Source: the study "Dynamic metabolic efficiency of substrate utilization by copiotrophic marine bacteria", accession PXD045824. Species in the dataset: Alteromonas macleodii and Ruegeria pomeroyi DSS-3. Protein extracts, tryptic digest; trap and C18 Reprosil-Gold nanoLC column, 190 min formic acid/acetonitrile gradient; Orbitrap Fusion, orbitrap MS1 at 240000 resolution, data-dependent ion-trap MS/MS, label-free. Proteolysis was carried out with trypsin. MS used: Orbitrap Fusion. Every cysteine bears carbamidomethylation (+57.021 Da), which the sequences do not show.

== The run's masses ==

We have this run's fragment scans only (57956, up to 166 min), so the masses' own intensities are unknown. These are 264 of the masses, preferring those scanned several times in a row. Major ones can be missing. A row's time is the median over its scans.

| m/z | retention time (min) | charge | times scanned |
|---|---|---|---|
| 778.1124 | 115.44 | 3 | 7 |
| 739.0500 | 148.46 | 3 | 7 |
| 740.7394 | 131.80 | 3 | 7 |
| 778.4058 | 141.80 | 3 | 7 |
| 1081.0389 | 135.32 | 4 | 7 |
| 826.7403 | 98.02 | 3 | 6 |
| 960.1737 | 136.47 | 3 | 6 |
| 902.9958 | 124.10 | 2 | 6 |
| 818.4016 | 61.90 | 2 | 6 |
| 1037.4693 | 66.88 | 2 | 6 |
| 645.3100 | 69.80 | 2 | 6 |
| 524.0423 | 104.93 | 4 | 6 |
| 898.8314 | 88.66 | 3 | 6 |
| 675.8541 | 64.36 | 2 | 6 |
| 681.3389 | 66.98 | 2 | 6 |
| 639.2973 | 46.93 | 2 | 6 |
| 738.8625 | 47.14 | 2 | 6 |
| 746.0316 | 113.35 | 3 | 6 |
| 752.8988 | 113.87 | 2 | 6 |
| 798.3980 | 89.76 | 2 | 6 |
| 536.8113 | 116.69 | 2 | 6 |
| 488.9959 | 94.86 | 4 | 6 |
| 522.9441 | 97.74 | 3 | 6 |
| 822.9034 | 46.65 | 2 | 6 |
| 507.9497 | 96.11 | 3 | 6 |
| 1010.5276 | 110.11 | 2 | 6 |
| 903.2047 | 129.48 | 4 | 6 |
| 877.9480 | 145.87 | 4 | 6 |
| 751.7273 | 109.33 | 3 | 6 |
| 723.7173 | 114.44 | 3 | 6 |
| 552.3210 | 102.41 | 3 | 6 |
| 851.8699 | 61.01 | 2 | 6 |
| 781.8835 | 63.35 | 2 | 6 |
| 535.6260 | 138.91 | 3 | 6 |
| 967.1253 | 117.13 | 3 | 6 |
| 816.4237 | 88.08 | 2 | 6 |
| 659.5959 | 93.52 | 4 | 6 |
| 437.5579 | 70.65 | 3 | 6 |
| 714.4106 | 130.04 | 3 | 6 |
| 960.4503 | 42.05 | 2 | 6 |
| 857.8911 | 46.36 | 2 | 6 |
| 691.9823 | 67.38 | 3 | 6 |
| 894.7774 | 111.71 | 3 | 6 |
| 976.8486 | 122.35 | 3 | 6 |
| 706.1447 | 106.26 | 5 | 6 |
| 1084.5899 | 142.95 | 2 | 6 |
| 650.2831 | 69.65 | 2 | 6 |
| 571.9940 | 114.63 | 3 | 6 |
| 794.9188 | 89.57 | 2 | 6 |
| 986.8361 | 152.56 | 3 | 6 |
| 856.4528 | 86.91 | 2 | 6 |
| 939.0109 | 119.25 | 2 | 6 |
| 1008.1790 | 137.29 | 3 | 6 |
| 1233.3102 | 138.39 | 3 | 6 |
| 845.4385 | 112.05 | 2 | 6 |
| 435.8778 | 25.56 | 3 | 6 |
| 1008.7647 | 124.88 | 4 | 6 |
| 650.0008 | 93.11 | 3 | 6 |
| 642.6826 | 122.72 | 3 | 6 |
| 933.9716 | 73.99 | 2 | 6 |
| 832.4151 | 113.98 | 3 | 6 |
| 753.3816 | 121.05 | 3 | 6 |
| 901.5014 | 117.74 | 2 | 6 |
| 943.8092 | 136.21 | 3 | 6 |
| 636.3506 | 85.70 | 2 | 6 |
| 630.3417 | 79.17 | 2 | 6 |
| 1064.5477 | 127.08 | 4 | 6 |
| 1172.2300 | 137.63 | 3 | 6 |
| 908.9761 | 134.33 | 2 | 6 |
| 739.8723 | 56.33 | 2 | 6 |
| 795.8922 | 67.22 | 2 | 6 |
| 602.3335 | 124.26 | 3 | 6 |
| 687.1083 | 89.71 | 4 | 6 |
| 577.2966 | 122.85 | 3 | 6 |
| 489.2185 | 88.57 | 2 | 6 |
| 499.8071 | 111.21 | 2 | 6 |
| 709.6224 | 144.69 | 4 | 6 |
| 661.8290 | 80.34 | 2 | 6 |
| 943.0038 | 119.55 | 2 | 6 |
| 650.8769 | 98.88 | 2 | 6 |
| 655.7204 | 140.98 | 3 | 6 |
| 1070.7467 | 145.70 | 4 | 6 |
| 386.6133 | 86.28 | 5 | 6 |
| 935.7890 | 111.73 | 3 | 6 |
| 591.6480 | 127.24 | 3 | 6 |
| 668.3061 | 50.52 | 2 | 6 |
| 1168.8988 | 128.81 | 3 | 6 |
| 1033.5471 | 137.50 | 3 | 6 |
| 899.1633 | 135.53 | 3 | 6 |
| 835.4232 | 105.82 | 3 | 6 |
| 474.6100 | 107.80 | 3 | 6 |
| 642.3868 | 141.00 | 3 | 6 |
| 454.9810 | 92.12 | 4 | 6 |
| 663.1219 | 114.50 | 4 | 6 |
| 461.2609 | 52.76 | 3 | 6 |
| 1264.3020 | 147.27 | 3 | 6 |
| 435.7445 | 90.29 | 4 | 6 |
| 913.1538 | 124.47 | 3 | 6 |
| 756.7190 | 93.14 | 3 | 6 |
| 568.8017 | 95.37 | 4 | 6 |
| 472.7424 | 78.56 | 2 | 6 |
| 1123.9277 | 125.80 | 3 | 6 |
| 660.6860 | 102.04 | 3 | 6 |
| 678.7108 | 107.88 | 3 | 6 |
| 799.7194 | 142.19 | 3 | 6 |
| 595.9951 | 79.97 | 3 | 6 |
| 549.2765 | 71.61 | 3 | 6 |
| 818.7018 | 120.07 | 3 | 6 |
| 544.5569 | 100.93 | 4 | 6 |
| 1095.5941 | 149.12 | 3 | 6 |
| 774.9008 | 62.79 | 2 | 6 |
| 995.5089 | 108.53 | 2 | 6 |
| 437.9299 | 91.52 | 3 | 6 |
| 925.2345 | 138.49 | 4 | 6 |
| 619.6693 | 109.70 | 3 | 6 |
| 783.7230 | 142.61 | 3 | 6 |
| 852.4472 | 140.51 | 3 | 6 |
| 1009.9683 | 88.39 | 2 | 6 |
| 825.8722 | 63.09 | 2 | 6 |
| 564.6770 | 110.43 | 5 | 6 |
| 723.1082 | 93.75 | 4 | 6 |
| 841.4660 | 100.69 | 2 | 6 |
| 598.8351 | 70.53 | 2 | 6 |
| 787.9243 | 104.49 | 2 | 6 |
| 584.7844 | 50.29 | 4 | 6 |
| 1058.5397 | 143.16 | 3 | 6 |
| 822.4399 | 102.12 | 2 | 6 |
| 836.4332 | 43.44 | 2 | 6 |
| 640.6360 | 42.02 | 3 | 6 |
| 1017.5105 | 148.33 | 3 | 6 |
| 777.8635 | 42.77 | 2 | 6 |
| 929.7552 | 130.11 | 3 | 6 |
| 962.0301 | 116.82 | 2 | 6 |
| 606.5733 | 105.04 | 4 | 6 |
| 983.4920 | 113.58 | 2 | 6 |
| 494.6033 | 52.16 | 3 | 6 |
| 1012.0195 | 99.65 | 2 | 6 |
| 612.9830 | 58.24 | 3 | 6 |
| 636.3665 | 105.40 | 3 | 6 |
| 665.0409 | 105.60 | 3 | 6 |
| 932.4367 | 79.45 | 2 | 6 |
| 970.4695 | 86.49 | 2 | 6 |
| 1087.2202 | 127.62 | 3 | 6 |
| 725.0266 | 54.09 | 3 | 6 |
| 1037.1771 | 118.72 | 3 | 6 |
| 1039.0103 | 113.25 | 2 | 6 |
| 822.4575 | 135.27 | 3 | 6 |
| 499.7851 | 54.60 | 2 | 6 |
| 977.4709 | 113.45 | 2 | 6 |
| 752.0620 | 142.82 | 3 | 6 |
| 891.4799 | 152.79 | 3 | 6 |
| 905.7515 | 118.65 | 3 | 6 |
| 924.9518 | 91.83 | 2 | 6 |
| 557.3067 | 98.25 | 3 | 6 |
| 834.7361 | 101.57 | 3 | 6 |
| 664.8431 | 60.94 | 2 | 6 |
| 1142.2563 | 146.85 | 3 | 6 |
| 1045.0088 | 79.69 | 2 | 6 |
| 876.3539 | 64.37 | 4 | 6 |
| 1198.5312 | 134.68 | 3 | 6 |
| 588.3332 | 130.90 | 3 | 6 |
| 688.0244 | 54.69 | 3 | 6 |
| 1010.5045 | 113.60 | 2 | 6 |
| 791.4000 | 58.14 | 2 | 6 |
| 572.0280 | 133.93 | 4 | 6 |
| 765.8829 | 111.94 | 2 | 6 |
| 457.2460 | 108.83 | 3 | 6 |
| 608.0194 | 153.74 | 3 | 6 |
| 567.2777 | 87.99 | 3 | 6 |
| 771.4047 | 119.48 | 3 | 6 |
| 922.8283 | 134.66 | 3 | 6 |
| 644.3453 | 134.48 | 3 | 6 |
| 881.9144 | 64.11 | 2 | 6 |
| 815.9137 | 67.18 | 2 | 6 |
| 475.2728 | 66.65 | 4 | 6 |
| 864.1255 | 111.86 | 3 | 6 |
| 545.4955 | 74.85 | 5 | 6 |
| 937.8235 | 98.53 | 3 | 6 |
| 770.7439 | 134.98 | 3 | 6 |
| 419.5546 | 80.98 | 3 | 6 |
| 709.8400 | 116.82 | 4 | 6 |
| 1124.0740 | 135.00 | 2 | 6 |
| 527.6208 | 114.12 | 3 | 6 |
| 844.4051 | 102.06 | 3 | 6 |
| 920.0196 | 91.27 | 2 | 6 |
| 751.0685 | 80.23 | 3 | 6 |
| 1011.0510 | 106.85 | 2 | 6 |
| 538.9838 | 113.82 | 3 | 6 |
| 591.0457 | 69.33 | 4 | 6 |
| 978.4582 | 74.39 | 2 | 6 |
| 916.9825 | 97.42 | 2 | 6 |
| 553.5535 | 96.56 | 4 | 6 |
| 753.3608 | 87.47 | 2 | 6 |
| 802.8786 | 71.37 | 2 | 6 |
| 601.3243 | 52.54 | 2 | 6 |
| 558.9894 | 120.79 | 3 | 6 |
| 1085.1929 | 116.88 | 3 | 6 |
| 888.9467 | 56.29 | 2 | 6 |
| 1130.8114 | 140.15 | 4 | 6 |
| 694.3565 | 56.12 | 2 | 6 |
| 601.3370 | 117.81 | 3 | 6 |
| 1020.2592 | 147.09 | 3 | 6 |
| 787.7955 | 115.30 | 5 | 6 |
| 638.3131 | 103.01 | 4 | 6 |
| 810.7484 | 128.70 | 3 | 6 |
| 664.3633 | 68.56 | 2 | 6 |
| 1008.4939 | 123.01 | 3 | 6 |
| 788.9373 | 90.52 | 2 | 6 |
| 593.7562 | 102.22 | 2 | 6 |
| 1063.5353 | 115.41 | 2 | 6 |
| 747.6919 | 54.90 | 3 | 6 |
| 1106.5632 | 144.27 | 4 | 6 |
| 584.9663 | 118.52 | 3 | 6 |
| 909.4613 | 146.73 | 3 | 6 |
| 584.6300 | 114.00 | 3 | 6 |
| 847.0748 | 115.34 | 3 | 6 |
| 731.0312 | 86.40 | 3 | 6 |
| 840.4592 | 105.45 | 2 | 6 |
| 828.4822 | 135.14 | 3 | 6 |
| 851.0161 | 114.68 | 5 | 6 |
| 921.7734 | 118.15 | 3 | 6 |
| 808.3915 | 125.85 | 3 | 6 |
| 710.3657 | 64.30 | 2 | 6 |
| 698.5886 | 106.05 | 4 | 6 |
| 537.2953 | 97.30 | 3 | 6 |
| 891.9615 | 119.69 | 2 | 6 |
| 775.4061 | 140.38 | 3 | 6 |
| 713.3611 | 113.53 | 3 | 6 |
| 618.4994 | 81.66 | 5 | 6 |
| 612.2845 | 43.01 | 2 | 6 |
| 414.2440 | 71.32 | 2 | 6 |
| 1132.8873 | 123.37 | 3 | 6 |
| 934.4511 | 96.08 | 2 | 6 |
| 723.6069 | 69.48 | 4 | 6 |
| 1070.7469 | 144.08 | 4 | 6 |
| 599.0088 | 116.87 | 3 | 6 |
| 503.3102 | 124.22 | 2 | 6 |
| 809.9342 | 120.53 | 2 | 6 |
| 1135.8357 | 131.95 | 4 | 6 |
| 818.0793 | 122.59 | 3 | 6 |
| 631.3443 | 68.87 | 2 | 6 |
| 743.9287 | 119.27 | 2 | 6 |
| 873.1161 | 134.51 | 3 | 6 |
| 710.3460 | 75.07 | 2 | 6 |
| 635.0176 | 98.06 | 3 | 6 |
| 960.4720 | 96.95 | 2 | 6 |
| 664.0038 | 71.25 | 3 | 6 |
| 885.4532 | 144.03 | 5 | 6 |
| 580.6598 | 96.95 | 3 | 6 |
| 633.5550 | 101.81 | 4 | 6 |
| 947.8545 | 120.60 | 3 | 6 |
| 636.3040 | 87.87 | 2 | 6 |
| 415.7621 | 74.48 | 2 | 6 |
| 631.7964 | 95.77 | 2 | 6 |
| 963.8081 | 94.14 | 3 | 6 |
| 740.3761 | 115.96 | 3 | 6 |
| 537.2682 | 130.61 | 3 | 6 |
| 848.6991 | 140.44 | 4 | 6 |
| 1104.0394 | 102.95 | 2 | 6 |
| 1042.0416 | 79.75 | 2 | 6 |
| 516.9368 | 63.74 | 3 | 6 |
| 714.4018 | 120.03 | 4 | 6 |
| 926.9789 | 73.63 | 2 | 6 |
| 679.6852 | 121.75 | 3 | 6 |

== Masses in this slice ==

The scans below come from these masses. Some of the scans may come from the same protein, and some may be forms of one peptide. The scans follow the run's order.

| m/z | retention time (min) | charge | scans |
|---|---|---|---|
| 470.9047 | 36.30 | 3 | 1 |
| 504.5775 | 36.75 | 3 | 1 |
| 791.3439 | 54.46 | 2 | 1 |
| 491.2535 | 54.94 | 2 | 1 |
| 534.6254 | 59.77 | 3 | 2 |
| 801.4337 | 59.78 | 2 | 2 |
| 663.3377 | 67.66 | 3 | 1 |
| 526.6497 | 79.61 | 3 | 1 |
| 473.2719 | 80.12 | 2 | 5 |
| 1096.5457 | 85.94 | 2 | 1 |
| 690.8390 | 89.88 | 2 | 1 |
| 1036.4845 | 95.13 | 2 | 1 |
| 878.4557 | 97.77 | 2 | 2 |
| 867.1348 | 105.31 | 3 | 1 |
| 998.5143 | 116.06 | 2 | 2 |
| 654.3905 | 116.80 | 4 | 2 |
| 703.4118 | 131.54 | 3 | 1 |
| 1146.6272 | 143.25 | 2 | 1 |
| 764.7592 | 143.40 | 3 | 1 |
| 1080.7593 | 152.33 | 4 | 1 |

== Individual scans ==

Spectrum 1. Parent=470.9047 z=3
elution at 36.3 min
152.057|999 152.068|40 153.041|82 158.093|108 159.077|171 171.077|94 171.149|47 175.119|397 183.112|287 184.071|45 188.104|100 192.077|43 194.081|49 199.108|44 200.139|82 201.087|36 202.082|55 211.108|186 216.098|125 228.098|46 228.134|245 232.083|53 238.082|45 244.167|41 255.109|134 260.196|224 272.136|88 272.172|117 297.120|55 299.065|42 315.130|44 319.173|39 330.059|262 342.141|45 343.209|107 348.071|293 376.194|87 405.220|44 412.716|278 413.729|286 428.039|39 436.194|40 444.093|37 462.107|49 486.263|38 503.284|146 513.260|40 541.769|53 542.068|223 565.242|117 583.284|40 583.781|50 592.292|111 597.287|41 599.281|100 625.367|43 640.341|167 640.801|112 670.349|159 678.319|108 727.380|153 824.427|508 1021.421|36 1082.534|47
Assignments:
* 260.196 = y2
* 503.284 = y4
* 640.341 = y5
* 727.380 = y6
* 824.427 = y7
* 412.716 = y7^2
* 513.260 = y9^2
* 1082.534 = y10
* 541.769 = y10^2
* 592.292 = y11^2
* 228.134 = b2
* 486.263 = y4-NH3
* 583.284 = y11-H2O^2
* 583.781 = y11-NH3^2
* 640.801 = y12-NH3^2
* 211.108 = b2-NH3
* 200.139 = a2
* 436.194 = internal NPSH
* 565.242 = internal PSHNE
* 678.319 = internal PSHNEL
Top hit: LNTGSNPSHNELK
Chance of being right: 0.99
Protein: TadE-like domain-containing protein (SPO1741, Q5LSM6)

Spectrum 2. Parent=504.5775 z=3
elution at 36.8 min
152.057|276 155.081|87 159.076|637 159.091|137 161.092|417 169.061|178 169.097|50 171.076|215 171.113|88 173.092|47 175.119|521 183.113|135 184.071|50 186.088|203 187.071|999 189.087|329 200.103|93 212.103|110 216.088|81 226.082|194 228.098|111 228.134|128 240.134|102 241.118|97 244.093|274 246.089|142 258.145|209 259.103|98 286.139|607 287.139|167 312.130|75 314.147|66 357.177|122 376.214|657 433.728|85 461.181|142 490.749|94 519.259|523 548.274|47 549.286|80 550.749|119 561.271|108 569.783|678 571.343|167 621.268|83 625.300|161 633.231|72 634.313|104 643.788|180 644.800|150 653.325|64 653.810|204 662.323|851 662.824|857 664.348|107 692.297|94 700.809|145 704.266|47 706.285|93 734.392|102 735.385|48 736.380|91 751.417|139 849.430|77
Assignments: none
Top hit: unknown

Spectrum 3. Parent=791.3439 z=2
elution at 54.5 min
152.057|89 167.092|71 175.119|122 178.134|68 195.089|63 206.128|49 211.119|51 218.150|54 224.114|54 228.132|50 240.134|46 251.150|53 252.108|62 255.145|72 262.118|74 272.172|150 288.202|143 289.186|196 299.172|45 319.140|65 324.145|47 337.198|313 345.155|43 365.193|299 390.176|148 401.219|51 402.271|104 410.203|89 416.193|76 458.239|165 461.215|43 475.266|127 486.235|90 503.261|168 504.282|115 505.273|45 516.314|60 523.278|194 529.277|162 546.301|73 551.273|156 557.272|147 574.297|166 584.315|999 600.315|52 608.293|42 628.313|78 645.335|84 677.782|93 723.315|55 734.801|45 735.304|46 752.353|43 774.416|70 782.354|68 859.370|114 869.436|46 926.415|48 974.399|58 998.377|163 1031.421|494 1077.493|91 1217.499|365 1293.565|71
Assignments:
* 175.119 = y1
* 272.172 = y2
* 584.315 = y5
* 859.370 = y7
* 974.399 = y8
* 1031.421 = y9
* 1217.499 = y10
* 677.782 = y11^2
* 734.801 = y13^2
* 228.132 = b3
* 365.193 = b4
* 551.273 = b5
* 608.293 = b6
* 723.315 = b7
* 998.377 = b9
* 255.145 = y2-NH3
* 337.198 = a4
* 523.278 = a5
* 167.092 = internal GH-CO
* 195.089 = internal GH
* 252.108 = internal GGH
* 324.145 = internal HW
* 410.203 = internal PTNP
* 735.304 = y13^2 M+1
Top hit: LGGHWGDCDPTNPR
Chance of being right: 0.99
Protein: Metallo-beta-lactamase domain-containing protein (SPO2743, Q5LPV6)

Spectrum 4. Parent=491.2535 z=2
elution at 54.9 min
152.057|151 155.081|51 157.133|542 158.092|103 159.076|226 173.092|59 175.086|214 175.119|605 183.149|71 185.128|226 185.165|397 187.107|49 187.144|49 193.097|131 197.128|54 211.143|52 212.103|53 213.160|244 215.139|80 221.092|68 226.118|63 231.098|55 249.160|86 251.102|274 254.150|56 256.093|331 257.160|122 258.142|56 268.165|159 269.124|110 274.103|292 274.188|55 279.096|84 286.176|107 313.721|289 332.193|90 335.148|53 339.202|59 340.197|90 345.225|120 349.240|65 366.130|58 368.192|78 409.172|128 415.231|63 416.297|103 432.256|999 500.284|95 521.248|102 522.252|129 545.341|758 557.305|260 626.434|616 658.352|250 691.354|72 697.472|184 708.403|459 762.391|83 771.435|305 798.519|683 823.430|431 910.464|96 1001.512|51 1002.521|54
Assignments:
* 175.119 = y1
* 274.188 = y2
* 345.225 = y3
* 432.256 = y4
* 545.341 = y5
* 708.403 = y6
* 823.430 = y7
* 910.464 = y8
* 159.076 = b2
* 274.103 = b3
* 158.092 = y1-NH3
* 257.160 = y2-NH3
* 415.231 = y4-NH3
* 256.093 = b3-H2O
* 366.130 = internal SDY
Top hit: ASDYISAVR
Chance of being right: 0.99
Protein: Peptide/opine/nickel uptake family ABC transporter, permease protein (SPO1545, Q5LT69)
Likely co-fragmented peptide: AITAPILKR, charge 2, m/z 491.82; its peaks: b2 185.128, b3 286.176, y3 416.297, y5 626.434, y6 697.472, y7 798.519

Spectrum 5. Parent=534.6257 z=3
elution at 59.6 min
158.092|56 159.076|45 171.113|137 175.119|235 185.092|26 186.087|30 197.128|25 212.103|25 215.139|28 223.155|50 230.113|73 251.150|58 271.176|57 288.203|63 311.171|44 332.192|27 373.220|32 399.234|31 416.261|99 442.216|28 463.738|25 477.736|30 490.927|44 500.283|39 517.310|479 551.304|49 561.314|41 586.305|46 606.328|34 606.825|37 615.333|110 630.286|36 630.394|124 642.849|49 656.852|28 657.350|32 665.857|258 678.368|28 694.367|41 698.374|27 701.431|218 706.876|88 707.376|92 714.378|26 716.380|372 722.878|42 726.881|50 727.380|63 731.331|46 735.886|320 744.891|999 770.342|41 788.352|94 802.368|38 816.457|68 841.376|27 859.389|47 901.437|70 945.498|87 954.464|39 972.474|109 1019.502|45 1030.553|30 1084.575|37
Assignments:
* 175.119 = y1
* 288.203 = y2
* 416.261 = y3
* 517.310 = y4
* 630.394 = y5
* 701.431 = y6
* 816.457 = y7
* 945.498 = y8
* 551.304 = y9^2
* 615.333 = y10^2
* 665.857 = y11^2
* 716.380 = y12^2
* 744.891 = y13^2
* 171.113 = b2
* 901.437 = b8
* 972.474 = b9
* 714.378 = b13^2
* 158.092 = y1-NH3
* 271.176 = y2-NH3
* 399.234 = y3-NH3
* 500.283 = y4-NH3
* 1084.575 = y9-NH3
* 606.328 = y10-H2O^2
* 606.825 = y10-NH3^2
* 656.852 = y11-H2O^2
* 657.350 = y11-NH3^2
* 707.376 = y12-H2O^2
* 735.886 = y13-H2O^2
* 442.216 = b8-H2O^2
* 954.464 = b9-H2O
* 477.736 = b9-H2O^2
* 159.076 = internal GT
* 197.128 = internal IT-H2O
* 212.103 = internal TQ-H2O
* 215.139 = internal IT
* 230.113 = internal TQ
Top hit: LGTTQREDAITQLR
Chance of being right: 0.99
Protein: Membrane fusion protein (MFP) family protein (SPO3729, Q5LM35)

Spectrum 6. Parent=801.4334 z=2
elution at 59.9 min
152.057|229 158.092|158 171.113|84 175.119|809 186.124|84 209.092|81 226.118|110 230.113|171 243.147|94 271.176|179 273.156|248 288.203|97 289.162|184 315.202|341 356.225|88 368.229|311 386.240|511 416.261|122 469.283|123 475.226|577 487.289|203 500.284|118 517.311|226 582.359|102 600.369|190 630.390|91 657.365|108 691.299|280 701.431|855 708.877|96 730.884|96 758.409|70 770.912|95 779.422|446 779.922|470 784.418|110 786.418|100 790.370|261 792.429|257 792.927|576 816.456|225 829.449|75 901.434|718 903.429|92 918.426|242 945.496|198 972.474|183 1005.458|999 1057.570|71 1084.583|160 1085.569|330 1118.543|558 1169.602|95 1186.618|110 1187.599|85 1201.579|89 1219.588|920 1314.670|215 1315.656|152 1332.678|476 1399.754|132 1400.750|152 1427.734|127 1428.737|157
The same neutral mass as scan 5, at another charge and at about the same time. Shared peaks include that scan's y1, y2, y3, y4, y5, y6, y7 and y8.
Assignments:
* 175.119 = y1
* 288.203 = y2
* 416.261 = y3
* 517.311 = y4
* 630.390 = y5
* 701.431 = y6
* 816.456 = y7
* 945.496 = y8
* 171.113 = b2
* 657.365 = b6
* 786.418 = b7
* 901.434 = b8
* 972.474 = b9
* 1085.569 = b10
* 1186.618 = b11
* 1314.670 = b12
* 1427.734 = b13
* 158.092 = y1-NH3
* 271.176 = y2-NH3
* 500.284 = y4-NH3
* 1084.583 = y9-NH3
* 1057.570 = a10
* 1399.754 = a13
* 792.429 = prec-H2O^2
* 792.927 = prec-NH3^2
* 1400.750 = a13 M+1
* 1428.737 = b13 M+1
Top hit: LGTTQREDAITQLR
Chance of being right: 0.99
Protein: Membrane fusion protein (MFP) family protein (SPO3729, Q5LM35)

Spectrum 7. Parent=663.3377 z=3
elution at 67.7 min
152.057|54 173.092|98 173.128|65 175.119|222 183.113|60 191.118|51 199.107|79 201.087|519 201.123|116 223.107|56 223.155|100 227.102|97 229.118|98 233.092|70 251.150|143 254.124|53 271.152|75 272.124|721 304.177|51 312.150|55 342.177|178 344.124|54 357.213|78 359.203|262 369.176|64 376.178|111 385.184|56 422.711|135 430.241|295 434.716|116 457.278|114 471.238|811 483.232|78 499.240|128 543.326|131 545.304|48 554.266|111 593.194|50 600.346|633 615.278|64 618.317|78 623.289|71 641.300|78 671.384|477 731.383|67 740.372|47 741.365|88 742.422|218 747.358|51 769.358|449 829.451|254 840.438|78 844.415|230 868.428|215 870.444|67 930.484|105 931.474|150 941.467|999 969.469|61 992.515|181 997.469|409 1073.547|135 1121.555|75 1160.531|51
Assignments: none
Top hit: not identified

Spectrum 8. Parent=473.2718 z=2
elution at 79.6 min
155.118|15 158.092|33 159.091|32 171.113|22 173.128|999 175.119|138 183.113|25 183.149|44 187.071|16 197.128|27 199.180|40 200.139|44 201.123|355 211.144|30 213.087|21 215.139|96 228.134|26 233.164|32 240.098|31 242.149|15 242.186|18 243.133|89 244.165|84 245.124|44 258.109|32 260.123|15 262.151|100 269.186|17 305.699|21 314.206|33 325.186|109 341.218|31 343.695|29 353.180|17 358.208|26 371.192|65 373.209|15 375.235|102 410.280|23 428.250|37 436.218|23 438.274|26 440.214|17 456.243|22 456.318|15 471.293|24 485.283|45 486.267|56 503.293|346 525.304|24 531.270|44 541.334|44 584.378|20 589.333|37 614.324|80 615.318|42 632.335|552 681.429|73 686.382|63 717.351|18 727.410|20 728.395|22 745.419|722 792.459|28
Assignments:
* 175.119 = y1
* 262.151 = y2
* 375.235 = y3
* 503.293 = y4
* 632.335 = y5
* 745.419 = y6
* 373.209 = y6^2
* 201.123 = b2
* 314.206 = b3
* 158.092 = y1-NH3
* 245.124 = y2-NH3
* 358.208 = y3-NH3
* 485.283 = y4-H2O
* 486.267 = y4-NH3
* 614.324 = y5-H2O
* 727.410 = y6-H2O
* 728.395 = y6-NH3
* 183.113 = b2-H2O
* 173.128 = a2
* 215.139 = internal LE-CO
* 240.098 = internal EQ-H2O
* 242.149 = internal QL
* 243.133 = internal LE
* 258.109 = internal EQ
* 353.180 = internal LEQ-H2O
* 371.192 = internal LEQ
Top hit: SLLEQLSR
Chance of being right: 0.99
Protein: Membrane fusion protein (MFP) family protein (SPO3729, Q5LM35)

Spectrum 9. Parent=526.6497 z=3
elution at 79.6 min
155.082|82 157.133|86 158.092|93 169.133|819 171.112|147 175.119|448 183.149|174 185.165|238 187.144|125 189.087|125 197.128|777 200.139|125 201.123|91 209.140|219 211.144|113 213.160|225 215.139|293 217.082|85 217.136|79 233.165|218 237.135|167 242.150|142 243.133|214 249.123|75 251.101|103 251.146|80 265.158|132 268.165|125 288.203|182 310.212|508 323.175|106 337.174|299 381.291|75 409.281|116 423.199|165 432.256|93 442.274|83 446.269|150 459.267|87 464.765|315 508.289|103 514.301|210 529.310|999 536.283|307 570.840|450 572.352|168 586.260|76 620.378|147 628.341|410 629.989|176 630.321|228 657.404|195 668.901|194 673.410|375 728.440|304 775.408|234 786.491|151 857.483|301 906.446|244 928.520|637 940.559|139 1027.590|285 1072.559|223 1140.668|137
Assignments:
* 175.119 = y1
* 432.256 = y4
* 529.310 = y5
* 265.158 = y5^2
* 657.404 = y6
* 728.440 = y7
* 857.483 = y8
* 928.520 = y9
* 464.765 = y9^2
* 1027.590 = y10
* 514.301 = y10^2
* 1140.668 = y11
* 570.840 = y11^2
* 620.378 = y12^2
* 668.901 = y13^2
* 446.269 = y13^3
* 242.150 = b3
* 158.092 = y1-NH3
* 268.165 = internal GLP
* 310.212 = internal LPV
* 409.281 = internal PVLV
Top hit: AGLPVLVAEAKPSVAR
Chance of being right: 0.99
Protein: NAD(FAD)-utilizing dehydrogenase (SPO3436, Q5LMX6)
Likely co-fragmented peptide: HVADLHMFPNELR, charge 3, m/z 526.93; its peaks: b2 237.135, y2 288.203, b4 423.199, b5 536.283, y5 628.341, y6 775.408, y7 906.446

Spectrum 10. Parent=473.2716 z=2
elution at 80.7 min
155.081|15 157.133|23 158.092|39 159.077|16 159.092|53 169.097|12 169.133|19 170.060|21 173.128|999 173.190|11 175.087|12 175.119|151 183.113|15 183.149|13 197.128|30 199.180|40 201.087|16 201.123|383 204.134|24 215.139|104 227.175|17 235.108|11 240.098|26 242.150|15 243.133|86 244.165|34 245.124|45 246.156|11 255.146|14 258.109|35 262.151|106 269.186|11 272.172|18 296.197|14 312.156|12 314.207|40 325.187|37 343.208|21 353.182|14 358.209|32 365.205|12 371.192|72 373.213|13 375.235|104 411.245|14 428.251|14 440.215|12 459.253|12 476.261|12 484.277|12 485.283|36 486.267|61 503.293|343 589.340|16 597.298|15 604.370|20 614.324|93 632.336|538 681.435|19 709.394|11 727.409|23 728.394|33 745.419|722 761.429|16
Same precursor as scan 8. The peaks in common include scan 8's b3, y1, y2, y3, y4, y5, y6 and y6^2.
Assignments:
* 175.119 = y1
* 262.151 = y2
* 375.235 = y3
* 503.293 = y4
* 632.336 = y5
* 745.419 = y6
* 373.213 = y6^2
* 201.123 = b2
* 314.207 = b3
* 158.092 = y1-NH3
* 245.124 = y2-NH3
* 358.209 = y3-NH3
* 485.283 = y4-H2O
* 486.267 = y4-NH3
* 614.324 = y5-H2O
* 727.409 = y6-H2O
* 728.394 = y6-NH3
* 183.113 = b2-H2O
* 296.197 = b3-H2O
* 173.128 = a2
* 199.180 = internal LL-CO
* 215.139 = internal LE-CO
* 227.175 = internal LL
* 240.098 = internal EQ-H2O
* 242.150 = internal QL
* 243.133 = internal LE
* 258.109 = internal EQ
* 353.182 = internal LEQ-H2O
* 371.192 = internal LEQ
* 484.277 = internal LLEQ
Top hit: SLLEQLSR
Chance of being right: 0.99
Protein: Membrane fusion protein (MFP) family protein (SPO3729, Q5LM35)

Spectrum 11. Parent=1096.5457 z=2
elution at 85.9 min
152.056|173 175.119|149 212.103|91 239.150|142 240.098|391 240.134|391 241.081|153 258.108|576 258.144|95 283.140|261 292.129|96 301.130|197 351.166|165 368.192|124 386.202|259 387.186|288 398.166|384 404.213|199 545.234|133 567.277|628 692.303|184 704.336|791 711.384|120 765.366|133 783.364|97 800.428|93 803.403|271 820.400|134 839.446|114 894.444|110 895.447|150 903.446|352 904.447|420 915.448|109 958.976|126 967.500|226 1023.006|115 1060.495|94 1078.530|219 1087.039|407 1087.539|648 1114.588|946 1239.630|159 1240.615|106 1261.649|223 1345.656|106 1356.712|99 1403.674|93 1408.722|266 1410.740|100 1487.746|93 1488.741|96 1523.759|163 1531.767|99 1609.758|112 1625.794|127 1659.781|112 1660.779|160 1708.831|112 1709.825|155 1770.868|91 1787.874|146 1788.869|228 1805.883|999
Assignments: none
Top hit: no reliable match
Some peaks fit a peptide that may have been co-isolated: EQKPGQDFFPLTVHYQEK, charge 2, m/z 1096.05; its peaks: b2 258.108, b3 386.202, y3 404.213, y4 567.277, y5 704.336, b7 783.364, y6 803.403, y7 904.447, y9 1114.588, y10 1261.649, y11 1408.722, b13 1487.746, y12 1523.759, y14 1708.831, b15 1787.874, y15 1805.883

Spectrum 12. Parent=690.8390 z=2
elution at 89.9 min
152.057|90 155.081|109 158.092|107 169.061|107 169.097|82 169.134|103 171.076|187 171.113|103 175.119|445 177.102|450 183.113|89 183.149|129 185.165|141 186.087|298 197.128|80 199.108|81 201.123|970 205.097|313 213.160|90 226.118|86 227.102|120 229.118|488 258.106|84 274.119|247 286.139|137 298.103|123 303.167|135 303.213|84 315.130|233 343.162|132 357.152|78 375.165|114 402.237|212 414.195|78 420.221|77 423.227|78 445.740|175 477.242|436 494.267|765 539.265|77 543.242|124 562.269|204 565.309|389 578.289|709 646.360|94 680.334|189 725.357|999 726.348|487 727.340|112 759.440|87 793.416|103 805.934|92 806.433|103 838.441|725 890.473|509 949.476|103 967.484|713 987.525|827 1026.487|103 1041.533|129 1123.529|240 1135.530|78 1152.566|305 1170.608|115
Assignments:
* 175.119 = y1
* 420.221 = y4
* 477.242 = y5
* 578.289 = y6
* 725.357 = y7
* 838.441 = y8
* 967.484 = y9
* 1152.566 = y11
* 229.118 = b2
* 286.139 = b3
* 414.195 = b4
* 543.242 = b5
* 158.092 = y1-NH3
* 949.476 = y9-H2O
* 539.265 = y10-H2O^2
* 1135.530 = y11-NH3
* 201.123 = a2
* 171.113 = internal LG
* 186.087 = internal GQ
* 258.106 = internal QE
* 315.130 = internal GQE
Top hit: DLGQELFTGSTGR
Chance of being right: 0.99
Protein: NAD(FAD)-utilizing dehydrogenase (SPO3436, Q5LMX6)
Likely co-fragmented peptide: GFSTPPIDYINR, charge 2, m/z 690.35; its peaks: b2 205.097, y4 565.309, y5 680.334, y6 793.416, y7 890.473, y8 987.525

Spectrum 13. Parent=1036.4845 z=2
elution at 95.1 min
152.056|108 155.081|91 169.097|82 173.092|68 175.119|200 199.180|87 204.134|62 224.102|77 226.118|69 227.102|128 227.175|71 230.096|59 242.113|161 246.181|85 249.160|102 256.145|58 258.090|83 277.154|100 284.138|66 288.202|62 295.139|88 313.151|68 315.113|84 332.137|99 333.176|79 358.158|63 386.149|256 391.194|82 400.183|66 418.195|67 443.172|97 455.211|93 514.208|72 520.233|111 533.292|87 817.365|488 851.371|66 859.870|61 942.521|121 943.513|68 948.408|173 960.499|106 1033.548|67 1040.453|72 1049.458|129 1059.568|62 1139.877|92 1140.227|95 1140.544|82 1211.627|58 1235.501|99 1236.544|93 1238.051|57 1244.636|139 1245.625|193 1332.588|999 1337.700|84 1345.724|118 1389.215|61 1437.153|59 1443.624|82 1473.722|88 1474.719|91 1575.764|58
Assignments:
* 175.119 = y1
* 391.194 = y3
* 520.233 = y4
* 817.365 = y7
* 948.408 = y8
* 1049.458 = y9
* 1332.588 = y11
* 227.175 = b2
* 1443.624 = y12-NH3
* 199.180 = a2
* 226.118 = internal AGP
* 315.113 = internal GPC
* 386.149 = internal PCQ
* 443.172 = internal GPCQ
Top hit: LLAGPCQPWTMPAEETDR
Chance of being right: 0.90
Protein: Polysaccharide deacetylase (SPO0550, Q5LVZ4)

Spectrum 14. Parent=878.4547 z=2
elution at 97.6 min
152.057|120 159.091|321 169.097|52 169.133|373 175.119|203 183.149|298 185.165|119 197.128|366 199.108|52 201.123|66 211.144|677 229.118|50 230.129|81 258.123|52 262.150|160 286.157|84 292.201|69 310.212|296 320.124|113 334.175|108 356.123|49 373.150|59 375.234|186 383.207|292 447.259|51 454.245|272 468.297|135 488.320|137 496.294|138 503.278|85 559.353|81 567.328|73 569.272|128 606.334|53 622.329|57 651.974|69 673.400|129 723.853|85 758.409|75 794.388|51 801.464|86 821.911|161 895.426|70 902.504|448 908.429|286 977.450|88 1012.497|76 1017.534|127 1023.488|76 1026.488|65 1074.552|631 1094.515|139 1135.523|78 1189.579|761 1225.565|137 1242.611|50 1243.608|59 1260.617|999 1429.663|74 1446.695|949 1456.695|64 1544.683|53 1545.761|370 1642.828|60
Assignments:
* 175.119 = y1
* 262.150 = y2
* 375.234 = y3
* 488.320 = y4
* 559.353 = y5
* 673.400 = y6
* 801.464 = y7
* 902.504 = y8
* 1017.534 = y9
* 1074.552 = y10
* 1189.579 = y11
* 1260.617 = y12
* 1446.695 = y13
* 723.853 = y13^2
* 1545.761 = y14
* 1642.828 = y15
* 821.911 = y15^2
* 211.144 = b2
* 310.212 = b3
* 496.294 = b4
* 567.328 = b5
* 1242.611 = y12-H2O
* 1429.663 = y13-NH3
* 292.201 = b3-H2O
* 183.149 = a2
* 468.297 = a4
* 169.133 = internal PV-CO
* 197.128 = internal PV
* 201.123 = internal LS
* 230.129 = internal WA-CO
* 258.123 = internal WA
* 286.157 = internal VW
* 373.150 = internal WAD
* 383.207 = internal PVW
* 454.245 = internal PVWA
* 569.272 = internal PVWAD
* 159.091 = imm W
* 1243.608 = y12-H2O M+1
Top hit: IPVWADGDTQNALLSR
Chance of being right: 0.99
Protein: Metallo-beta-lactamase domain-containing protein (SPO2743, Q5LPV6)

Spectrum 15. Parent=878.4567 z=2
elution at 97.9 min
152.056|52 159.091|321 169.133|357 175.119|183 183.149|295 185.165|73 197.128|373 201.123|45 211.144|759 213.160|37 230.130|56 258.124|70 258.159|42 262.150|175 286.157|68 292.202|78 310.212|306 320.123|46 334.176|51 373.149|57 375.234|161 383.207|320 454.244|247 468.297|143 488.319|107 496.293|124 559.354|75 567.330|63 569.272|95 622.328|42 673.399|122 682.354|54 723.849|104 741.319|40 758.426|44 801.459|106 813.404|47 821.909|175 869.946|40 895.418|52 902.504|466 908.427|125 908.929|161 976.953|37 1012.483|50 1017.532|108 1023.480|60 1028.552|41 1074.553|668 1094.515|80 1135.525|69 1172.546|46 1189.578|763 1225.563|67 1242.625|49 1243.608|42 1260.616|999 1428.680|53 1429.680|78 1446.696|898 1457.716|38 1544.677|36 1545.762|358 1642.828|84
The same precursor as scan 14 and at about the same time. The peaks in common include that scan's y10, y11, y12, y13, y13^2, y14, y15 and y15^2.
Assignments:
* 175.119 = y1
* 262.150 = y2
* 375.234 = y3
* 488.319 = y4
* 559.354 = y5
* 673.399 = y6
* 801.459 = y7
* 902.504 = y8
* 1017.532 = y9
* 1074.553 = y10
* 1189.578 = y11
* 1260.616 = y12
* 1446.696 = y13
* 723.849 = y13^2
* 1545.762 = y14
* 1642.828 = y15
* 821.909 = y15^2
* 211.144 = b2
* 310.212 = b3
* 496.293 = b4
* 567.330 = b5
* 682.354 = b6
* 1172.546 = y11-NH3
* 1428.680 = y13-H2O
* 1429.680 = y13-NH3
* 813.404 = y15-NH3^2
* 292.202 = b3-H2O
* 183.149 = a2
* 468.297 = a4
* 869.946 = prec-NH3^2
* 169.133 = internal PV-CO
* 197.128 = internal PV
* 201.123 = internal LS
* 230.130 = internal WA-CO
* 258.124 = internal WA
* 373.149 = internal WAD
* 383.207 = internal PVW
* 454.244 = internal PVWA
* 569.272 = internal PVWAD
* 159.091 = imm W
Top hit: IPVWADGDTQNALLSR
Chance of being right: 0.99
Protein: Metallo-beta-lactamase domain-containing protein (SPO2743, Q5LPV6)

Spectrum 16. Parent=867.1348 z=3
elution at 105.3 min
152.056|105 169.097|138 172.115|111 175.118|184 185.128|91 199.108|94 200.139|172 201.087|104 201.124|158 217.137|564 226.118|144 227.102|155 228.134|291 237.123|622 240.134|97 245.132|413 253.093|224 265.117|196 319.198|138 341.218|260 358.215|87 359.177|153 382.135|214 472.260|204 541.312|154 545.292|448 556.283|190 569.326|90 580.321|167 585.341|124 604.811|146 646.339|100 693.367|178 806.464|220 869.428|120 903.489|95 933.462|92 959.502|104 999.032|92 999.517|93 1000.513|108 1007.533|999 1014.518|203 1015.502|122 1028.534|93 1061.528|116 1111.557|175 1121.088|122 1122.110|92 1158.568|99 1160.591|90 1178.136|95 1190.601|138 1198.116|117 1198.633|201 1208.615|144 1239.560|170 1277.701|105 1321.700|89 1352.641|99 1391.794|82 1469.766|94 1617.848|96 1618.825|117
Assignments: none
Top hit: no confident match
Some peaks fit a peptide that may have been co-isolated: MLLNLPPAVRGDLPPPEAATPETAK, charge 3, m/z 866.80; its peaks: b2 245.132, y3 319.198, b3 358.215, b4 472.260, y5 545.292, b5 585.341, y6 646.339, y11 1111.557, y12 1208.615, b12 1277.701, y13 1321.700

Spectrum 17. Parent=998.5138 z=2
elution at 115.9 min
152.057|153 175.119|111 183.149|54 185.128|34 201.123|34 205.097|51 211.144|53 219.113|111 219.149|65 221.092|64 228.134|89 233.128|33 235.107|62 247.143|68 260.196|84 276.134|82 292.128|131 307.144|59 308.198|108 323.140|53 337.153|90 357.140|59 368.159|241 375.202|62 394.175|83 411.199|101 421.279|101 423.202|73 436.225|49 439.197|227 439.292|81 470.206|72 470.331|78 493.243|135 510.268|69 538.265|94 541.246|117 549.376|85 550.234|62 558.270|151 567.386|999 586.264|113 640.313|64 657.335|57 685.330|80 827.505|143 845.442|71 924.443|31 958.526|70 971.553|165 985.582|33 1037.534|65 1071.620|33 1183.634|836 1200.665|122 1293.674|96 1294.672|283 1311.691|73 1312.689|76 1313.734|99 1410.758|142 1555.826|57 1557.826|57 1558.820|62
Assignments:
* 260.196 = y2
* 470.331 = y4
* 567.386 = y5
* 827.505 = y7
* 971.553 = y9
* 1183.634 = y11
* 1311.691 = y12
* 1410.758 = y13
* 1557.826 = y14
* 205.097 = b2
* 368.159 = b3
* 439.197 = b4
* 586.264 = b5
* 685.330 = b6
* 1293.674 = y12-H2O
* 1294.672 = y12-NH3
* 411.199 = a4
* 558.270 = a5
* 657.335 = a6
* 183.149 = internal PI-CO
* 211.144 = internal PI
* 219.113 = internal AF
* 219.149 = internal FV-CO
* 221.092 = internal GY
* 228.134 = internal VQ
* 235.107 = internal YA
* 247.143 = internal FV
* 292.128 = internal GYA
* 308.198 = internal PPI
* 357.140 = internal PDGS
* 375.202 = internal FVQ
* 421.279 = internal PPIL
* 1312.689 = y12 M+1
* 1558.820 = y14 M+1
Top hit: FGYAFVQPDGSPYPPILK
Chance of being right: 0.99
Protein: Metallo-beta-lactamase domain-containing protein (SPO2743, Q5LPV6)

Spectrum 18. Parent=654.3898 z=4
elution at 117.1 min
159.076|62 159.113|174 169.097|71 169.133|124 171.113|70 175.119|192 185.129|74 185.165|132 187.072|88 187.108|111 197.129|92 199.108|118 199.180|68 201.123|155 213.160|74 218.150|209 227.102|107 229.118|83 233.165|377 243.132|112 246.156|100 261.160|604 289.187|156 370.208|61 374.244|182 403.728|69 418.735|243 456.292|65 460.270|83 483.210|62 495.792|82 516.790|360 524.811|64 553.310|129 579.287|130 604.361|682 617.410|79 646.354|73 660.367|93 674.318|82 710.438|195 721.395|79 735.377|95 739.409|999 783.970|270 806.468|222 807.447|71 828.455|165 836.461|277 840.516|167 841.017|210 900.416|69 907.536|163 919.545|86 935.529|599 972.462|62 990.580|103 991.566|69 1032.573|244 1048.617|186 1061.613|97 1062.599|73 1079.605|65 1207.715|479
Assignments:
* 218.150 = y2
* 289.187 = y3
* 1207.715 = y11
* 604.361 = y11^2
* 710.438 = y13^2
* 783.970 = y14^2
* 840.516 = y15^2
* 187.108 = b2
* 456.292 = b4
* 739.409 = b7
* 370.208 = b7^2
* 836.461 = b8
* 418.735 = b8^2
* 935.529 = b9
* 1048.617 = b10
* 524.811 = b10^2
* 201.123 = y2-NH3
* 169.097 = b2-H2O
* 721.395 = b7-H2O
* 159.113 = a2
* 907.536 = a9
* 159.076 = internal AD-CO
* 169.133 = internal PV-CO
* 185.129 = internal IA
* 185.165 = internal VI-CO
* 187.072 = internal AD
* 197.129 = internal PV
* 213.160 = internal VI
* 233.165 = internal LF-CO
* 261.160 = internal LF
* 374.244 = internal LFL
* 841.017 = y15^2 M+1
Top hit: SVIRPADPVLFLVPQDRPLVIAAK
Chance of being right: 0.90
Protein: Membrane fusion protein (MFP) family protein (SPO3729, Q5LM35)

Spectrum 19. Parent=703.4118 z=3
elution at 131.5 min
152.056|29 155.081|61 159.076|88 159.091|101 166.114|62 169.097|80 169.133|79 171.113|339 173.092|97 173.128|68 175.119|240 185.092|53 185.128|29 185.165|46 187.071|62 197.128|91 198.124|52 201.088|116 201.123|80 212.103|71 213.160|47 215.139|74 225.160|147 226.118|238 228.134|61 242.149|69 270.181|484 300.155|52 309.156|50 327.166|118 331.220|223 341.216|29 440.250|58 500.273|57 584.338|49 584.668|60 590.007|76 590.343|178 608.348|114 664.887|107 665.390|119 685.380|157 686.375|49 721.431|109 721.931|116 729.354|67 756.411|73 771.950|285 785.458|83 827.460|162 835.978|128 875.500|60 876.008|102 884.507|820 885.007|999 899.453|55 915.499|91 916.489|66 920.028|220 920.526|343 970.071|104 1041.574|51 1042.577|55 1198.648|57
Assignments:
* 175.119 = y1
* 331.220 = y2
* 166.114 = y2^2
* 608.348 = y11^2
* 664.887 = y12^2
* 721.431 = y13^2
* 771.950 = y14^2
* 835.978 = y15^2
* 884.507 = y16^2
* 920.028 = y17^2
* 171.113 = b2
* 270.181 = b3
* 341.216 = b4
* 1198.648 = y11-NH3
* 875.500 = y16-H2O^2
* 155.081 = internal TA-H2O
* 159.076 = internal AD-CO
* 169.097 = internal AP
* 173.092 = internal TA
* 185.128 = internal IA
* 185.165 = internal LV-CO
* 187.071 = internal AD
* 197.128 = internal TL-H2O
* 198.124 = internal PQ-CO
* 213.160 = internal LV
* 215.139 = internal TL
* 226.118 = internal PQ
* 309.156 = internal PQT-H2O
* 327.166 = internal PQT
* 440.250 = internal PQTL
* 665.390 = y12^2 M+1
* 721.931 = y13^2 M+1
* 876.008 = y16-H2O^2 M+1
* 885.007 = y16^2 M+1
* 920.526 = y17^2 M+1
Top hit: GLVAPQTLIAQTATLLADRR
Chance of being right: 0.99
Protein: Polysaccharide deacetylase (SPO0550, Q5LVZ4)
Likely co-fragmented peptide: AEVAGPGFLNLTLAAPVWQR, charge 3, m/z 704.05; its peaks: b2 201.088, b3 300.155, y5 685.380, b8 729.354, y6 756.411

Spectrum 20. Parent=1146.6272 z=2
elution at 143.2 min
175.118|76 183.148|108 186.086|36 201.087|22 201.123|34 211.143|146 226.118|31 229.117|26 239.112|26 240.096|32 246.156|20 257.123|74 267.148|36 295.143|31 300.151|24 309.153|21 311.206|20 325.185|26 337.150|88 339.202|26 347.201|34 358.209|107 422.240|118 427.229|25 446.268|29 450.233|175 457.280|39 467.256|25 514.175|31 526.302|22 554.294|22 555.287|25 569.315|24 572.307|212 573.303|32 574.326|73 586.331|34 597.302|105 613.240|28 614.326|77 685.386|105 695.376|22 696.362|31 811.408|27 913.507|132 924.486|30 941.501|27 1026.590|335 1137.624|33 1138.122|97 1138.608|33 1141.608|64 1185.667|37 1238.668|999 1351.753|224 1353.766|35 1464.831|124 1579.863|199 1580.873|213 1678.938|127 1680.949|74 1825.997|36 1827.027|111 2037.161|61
Assignments:
* 175.118 = y1
* 246.156 = y2
* 347.201 = y3
* 446.268 = y4
* 574.326 = y5
* 913.507 = y8
* 1026.590 = y9
* 1141.608 = y10
* 1238.668 = y11
* 1351.753 = y12
* 1464.831 = y13
* 1579.863 = y14
* 1678.938 = y15
* 1825.997 = y16
* 186.086 = b2
* 257.123 = b3
* 467.256 = b5
* 614.326 = b6
* 941.501 = b9
* 239.112 = b3-H2O
* 240.096 = b3-NH3
* 337.150 = b4-NH3
* 450.233 = b5-NH3
* 597.302 = b6-NH3
* 695.376 = b7-H2O
* 696.362 = b7-NH3
* 924.486 = b9-NH3
* 586.331 = a6
* 1137.624 = prec-H2O^2
* 1138.122 = prec-NH3^2
* 183.148 = internal PL-CO
* 201.123 = internal VT
* 211.143 = internal PL
* 226.118 = internal GAP
* 229.117 = internal DL
* 339.202 = internal GAPL
* 358.209 = internal PLF
* 457.280 = internal PLFV
* 572.307 = internal PLFVD
* 685.386 = internal PLFVDL
* 1580.873 = y14 M+1
Top hit: QGAPLFVDLLPDLPLEQVTAR
Chance of being right: 0.90
Protein: NAD(FAD)-utilizing dehydrogenase (SPO3436, Q5LMX6)

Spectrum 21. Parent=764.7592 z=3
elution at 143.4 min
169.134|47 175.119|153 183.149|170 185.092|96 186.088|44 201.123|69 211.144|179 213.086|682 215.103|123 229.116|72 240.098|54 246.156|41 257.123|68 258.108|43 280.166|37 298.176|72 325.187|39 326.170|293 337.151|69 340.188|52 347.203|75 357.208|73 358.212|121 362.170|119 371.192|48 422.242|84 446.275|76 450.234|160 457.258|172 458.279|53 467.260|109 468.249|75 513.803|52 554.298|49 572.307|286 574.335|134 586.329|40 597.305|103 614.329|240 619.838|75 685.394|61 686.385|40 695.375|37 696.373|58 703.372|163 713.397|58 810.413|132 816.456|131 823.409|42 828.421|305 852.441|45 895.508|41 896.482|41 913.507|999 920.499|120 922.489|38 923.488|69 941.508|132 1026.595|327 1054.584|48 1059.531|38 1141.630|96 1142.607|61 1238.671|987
The same neutral mass as scan 20, in a different charge state and at about the same time. Recurring here: that scan's y2, y3, y4, y5, y8, y9, y10 and y11.
Assignments:
* 175.119 = y1
* 246.156 = y2
* 347.203 = y3
* 446.275 = y4
* 574.335 = y5
* 703.372 = y6
* 816.456 = y7
* 913.507 = y8
* 457.258 = y8^2
* 1026.595 = y9
* 513.803 = y9^2
* 1141.630 = y10
* 1238.671 = y11
* 619.838 = y11^2
* 186.088 = b2
* 257.123 = b3
* 467.260 = b5
* 614.329 = b6
* 713.397 = b7
* 828.421 = b8
* 941.508 = b9
* 1054.584 = b10
* 895.508 = y8-H2O
* 896.482 = y8-NH3
* 240.098 = b3-NH3
* 337.151 = b4-NH3
* 450.234 = b5-NH3
* 597.305 = b6-NH3
* 696.373 = b7-NH3
* 810.413 = b8-H2O
* 923.488 = b9-H2O
* 183.149 = internal PL-CO
* 185.092 = internal PD-CO
* 201.123 = internal VT
* 211.144 = internal PL
* 213.086 = internal PD
* 215.103 = internal VD
* 229.116 = internal DL
* 258.108 = internal EQ
* 326.170 = internal LPD
* 340.188 = internal PLE
* 358.212 = internal PLF
* 362.170 = internal FVD
* 371.192 = internal LEQ
* 572.307 = internal PLFVD
* 685.394 = internal PLFVDL
Top hit: QGAPLFVDLLPDLPLEQVTAR
Chance of being right: 0.99
Protein: NAD(FAD)-utilizing dehydrogenase (SPO3436, Q5LMX6)

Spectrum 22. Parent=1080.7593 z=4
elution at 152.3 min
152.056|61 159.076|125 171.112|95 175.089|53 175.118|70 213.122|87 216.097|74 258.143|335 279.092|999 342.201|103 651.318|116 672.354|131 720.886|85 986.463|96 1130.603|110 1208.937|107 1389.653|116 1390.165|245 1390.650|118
Assignments: none
Top hit: unidentified

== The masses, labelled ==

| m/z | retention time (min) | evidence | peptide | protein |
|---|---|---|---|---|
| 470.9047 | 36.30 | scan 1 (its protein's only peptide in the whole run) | LNTGSNPSHNELK | TadE-like domain-containing protein (Q5LSM6) (rests on one peptide) |
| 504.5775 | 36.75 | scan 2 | unlabelled | - |
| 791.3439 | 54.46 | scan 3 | LGGHWGDCDPTNPR | Metallo-beta-lactamase domain-containing protein (Q5LPV6) |
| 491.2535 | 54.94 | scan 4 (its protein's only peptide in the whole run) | ASDYISAVR | Peptide/opine/nickel uptake family ABC transporter, permease protein (Q5LT69) (rests on one peptide) |
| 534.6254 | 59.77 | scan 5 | LGTTQREDAITQLR | Membrane fusion protein (MFP) family protein (Q5LM35) |
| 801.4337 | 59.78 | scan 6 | LGTTQREDAITQLR | Membrane fusion protein (MFP) family protein (Q5LM35) |
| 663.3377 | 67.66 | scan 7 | unlabelled | - |
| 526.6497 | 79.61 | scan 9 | AGLPVLVAEAKPSVAR | NAD(FAD)-utilizing dehydrogenase (Q5LMX6) |
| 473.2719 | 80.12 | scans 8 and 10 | SLLEQLSR | Membrane fusion protein (MFP) family protein (Q5LM35) |
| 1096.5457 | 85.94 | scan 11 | unlabelled | - |
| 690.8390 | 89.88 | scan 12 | DLGQELFTGSTGR | NAD(FAD)-utilizing dehydrogenase (Q5LMX6) |
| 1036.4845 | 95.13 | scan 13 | LLAGPCQPWTMPAEETDR | Polysaccharide deacetylase (Q5LVZ4) |
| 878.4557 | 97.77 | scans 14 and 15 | IPVWADGDTQNALLSR | Metallo-beta-lactamase domain-containing protein (Q5LPV6) |
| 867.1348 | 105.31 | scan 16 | unlabelled | - |
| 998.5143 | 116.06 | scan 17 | FGYAFVQPDGSPYPPILK | Metallo-beta-lactamase domain-containing protein (Q5LPV6) |
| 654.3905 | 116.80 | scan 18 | SVIRPADPVLFLVPQDRPLVIAAK | Membrane fusion protein (MFP) family protein (Q5LM35) |
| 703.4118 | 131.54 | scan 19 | GLVAPQTLIAQTATLLADRR | Polysaccharide deacetylase (Q5LVZ4) |
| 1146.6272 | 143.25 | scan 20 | QGAPLFVDLLPDLPLEQVTAR | NAD(FAD)-utilizing dehydrogenase (Q5LMX6) |
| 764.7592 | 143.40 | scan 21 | QGAPLFVDLLPDLPLEQVTAR | NAD(FAD)-utilizing dehydrogenase (Q5LMX6) |
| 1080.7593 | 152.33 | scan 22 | unlabelled | - |

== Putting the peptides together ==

- Scans 3, 14, 15 and 17: 3 peptides of Metallo-beta-lactamase domain-containing protein (SPO2743, Q5LPV6). These scans cover residues 21-34 and 105-138 of its 266 residues.
- Scans 5, 6, 8, 10 and 18: 3 peptides of Membrane fusion protein (MFP) family protein (SPO3729, Q5LM35). These scans cover residues 246-259, 274-281 and 302-325 of its 433 residues.
- Scans 9, 12, 20 and 21: 3 peptides of NAD(FAD)-utilizing dehydrogenase (SPO3436, Q5LMX6). These scans cover residues 23-38, 88-100 and 248-268 of its 399 residues.
- Scans 13 and 19: 2 peptides of Polysaccharide deacetylase (SPO0550, Q5LVZ4). These scans cover residues 184-203 and 237-254 of its 254 residues.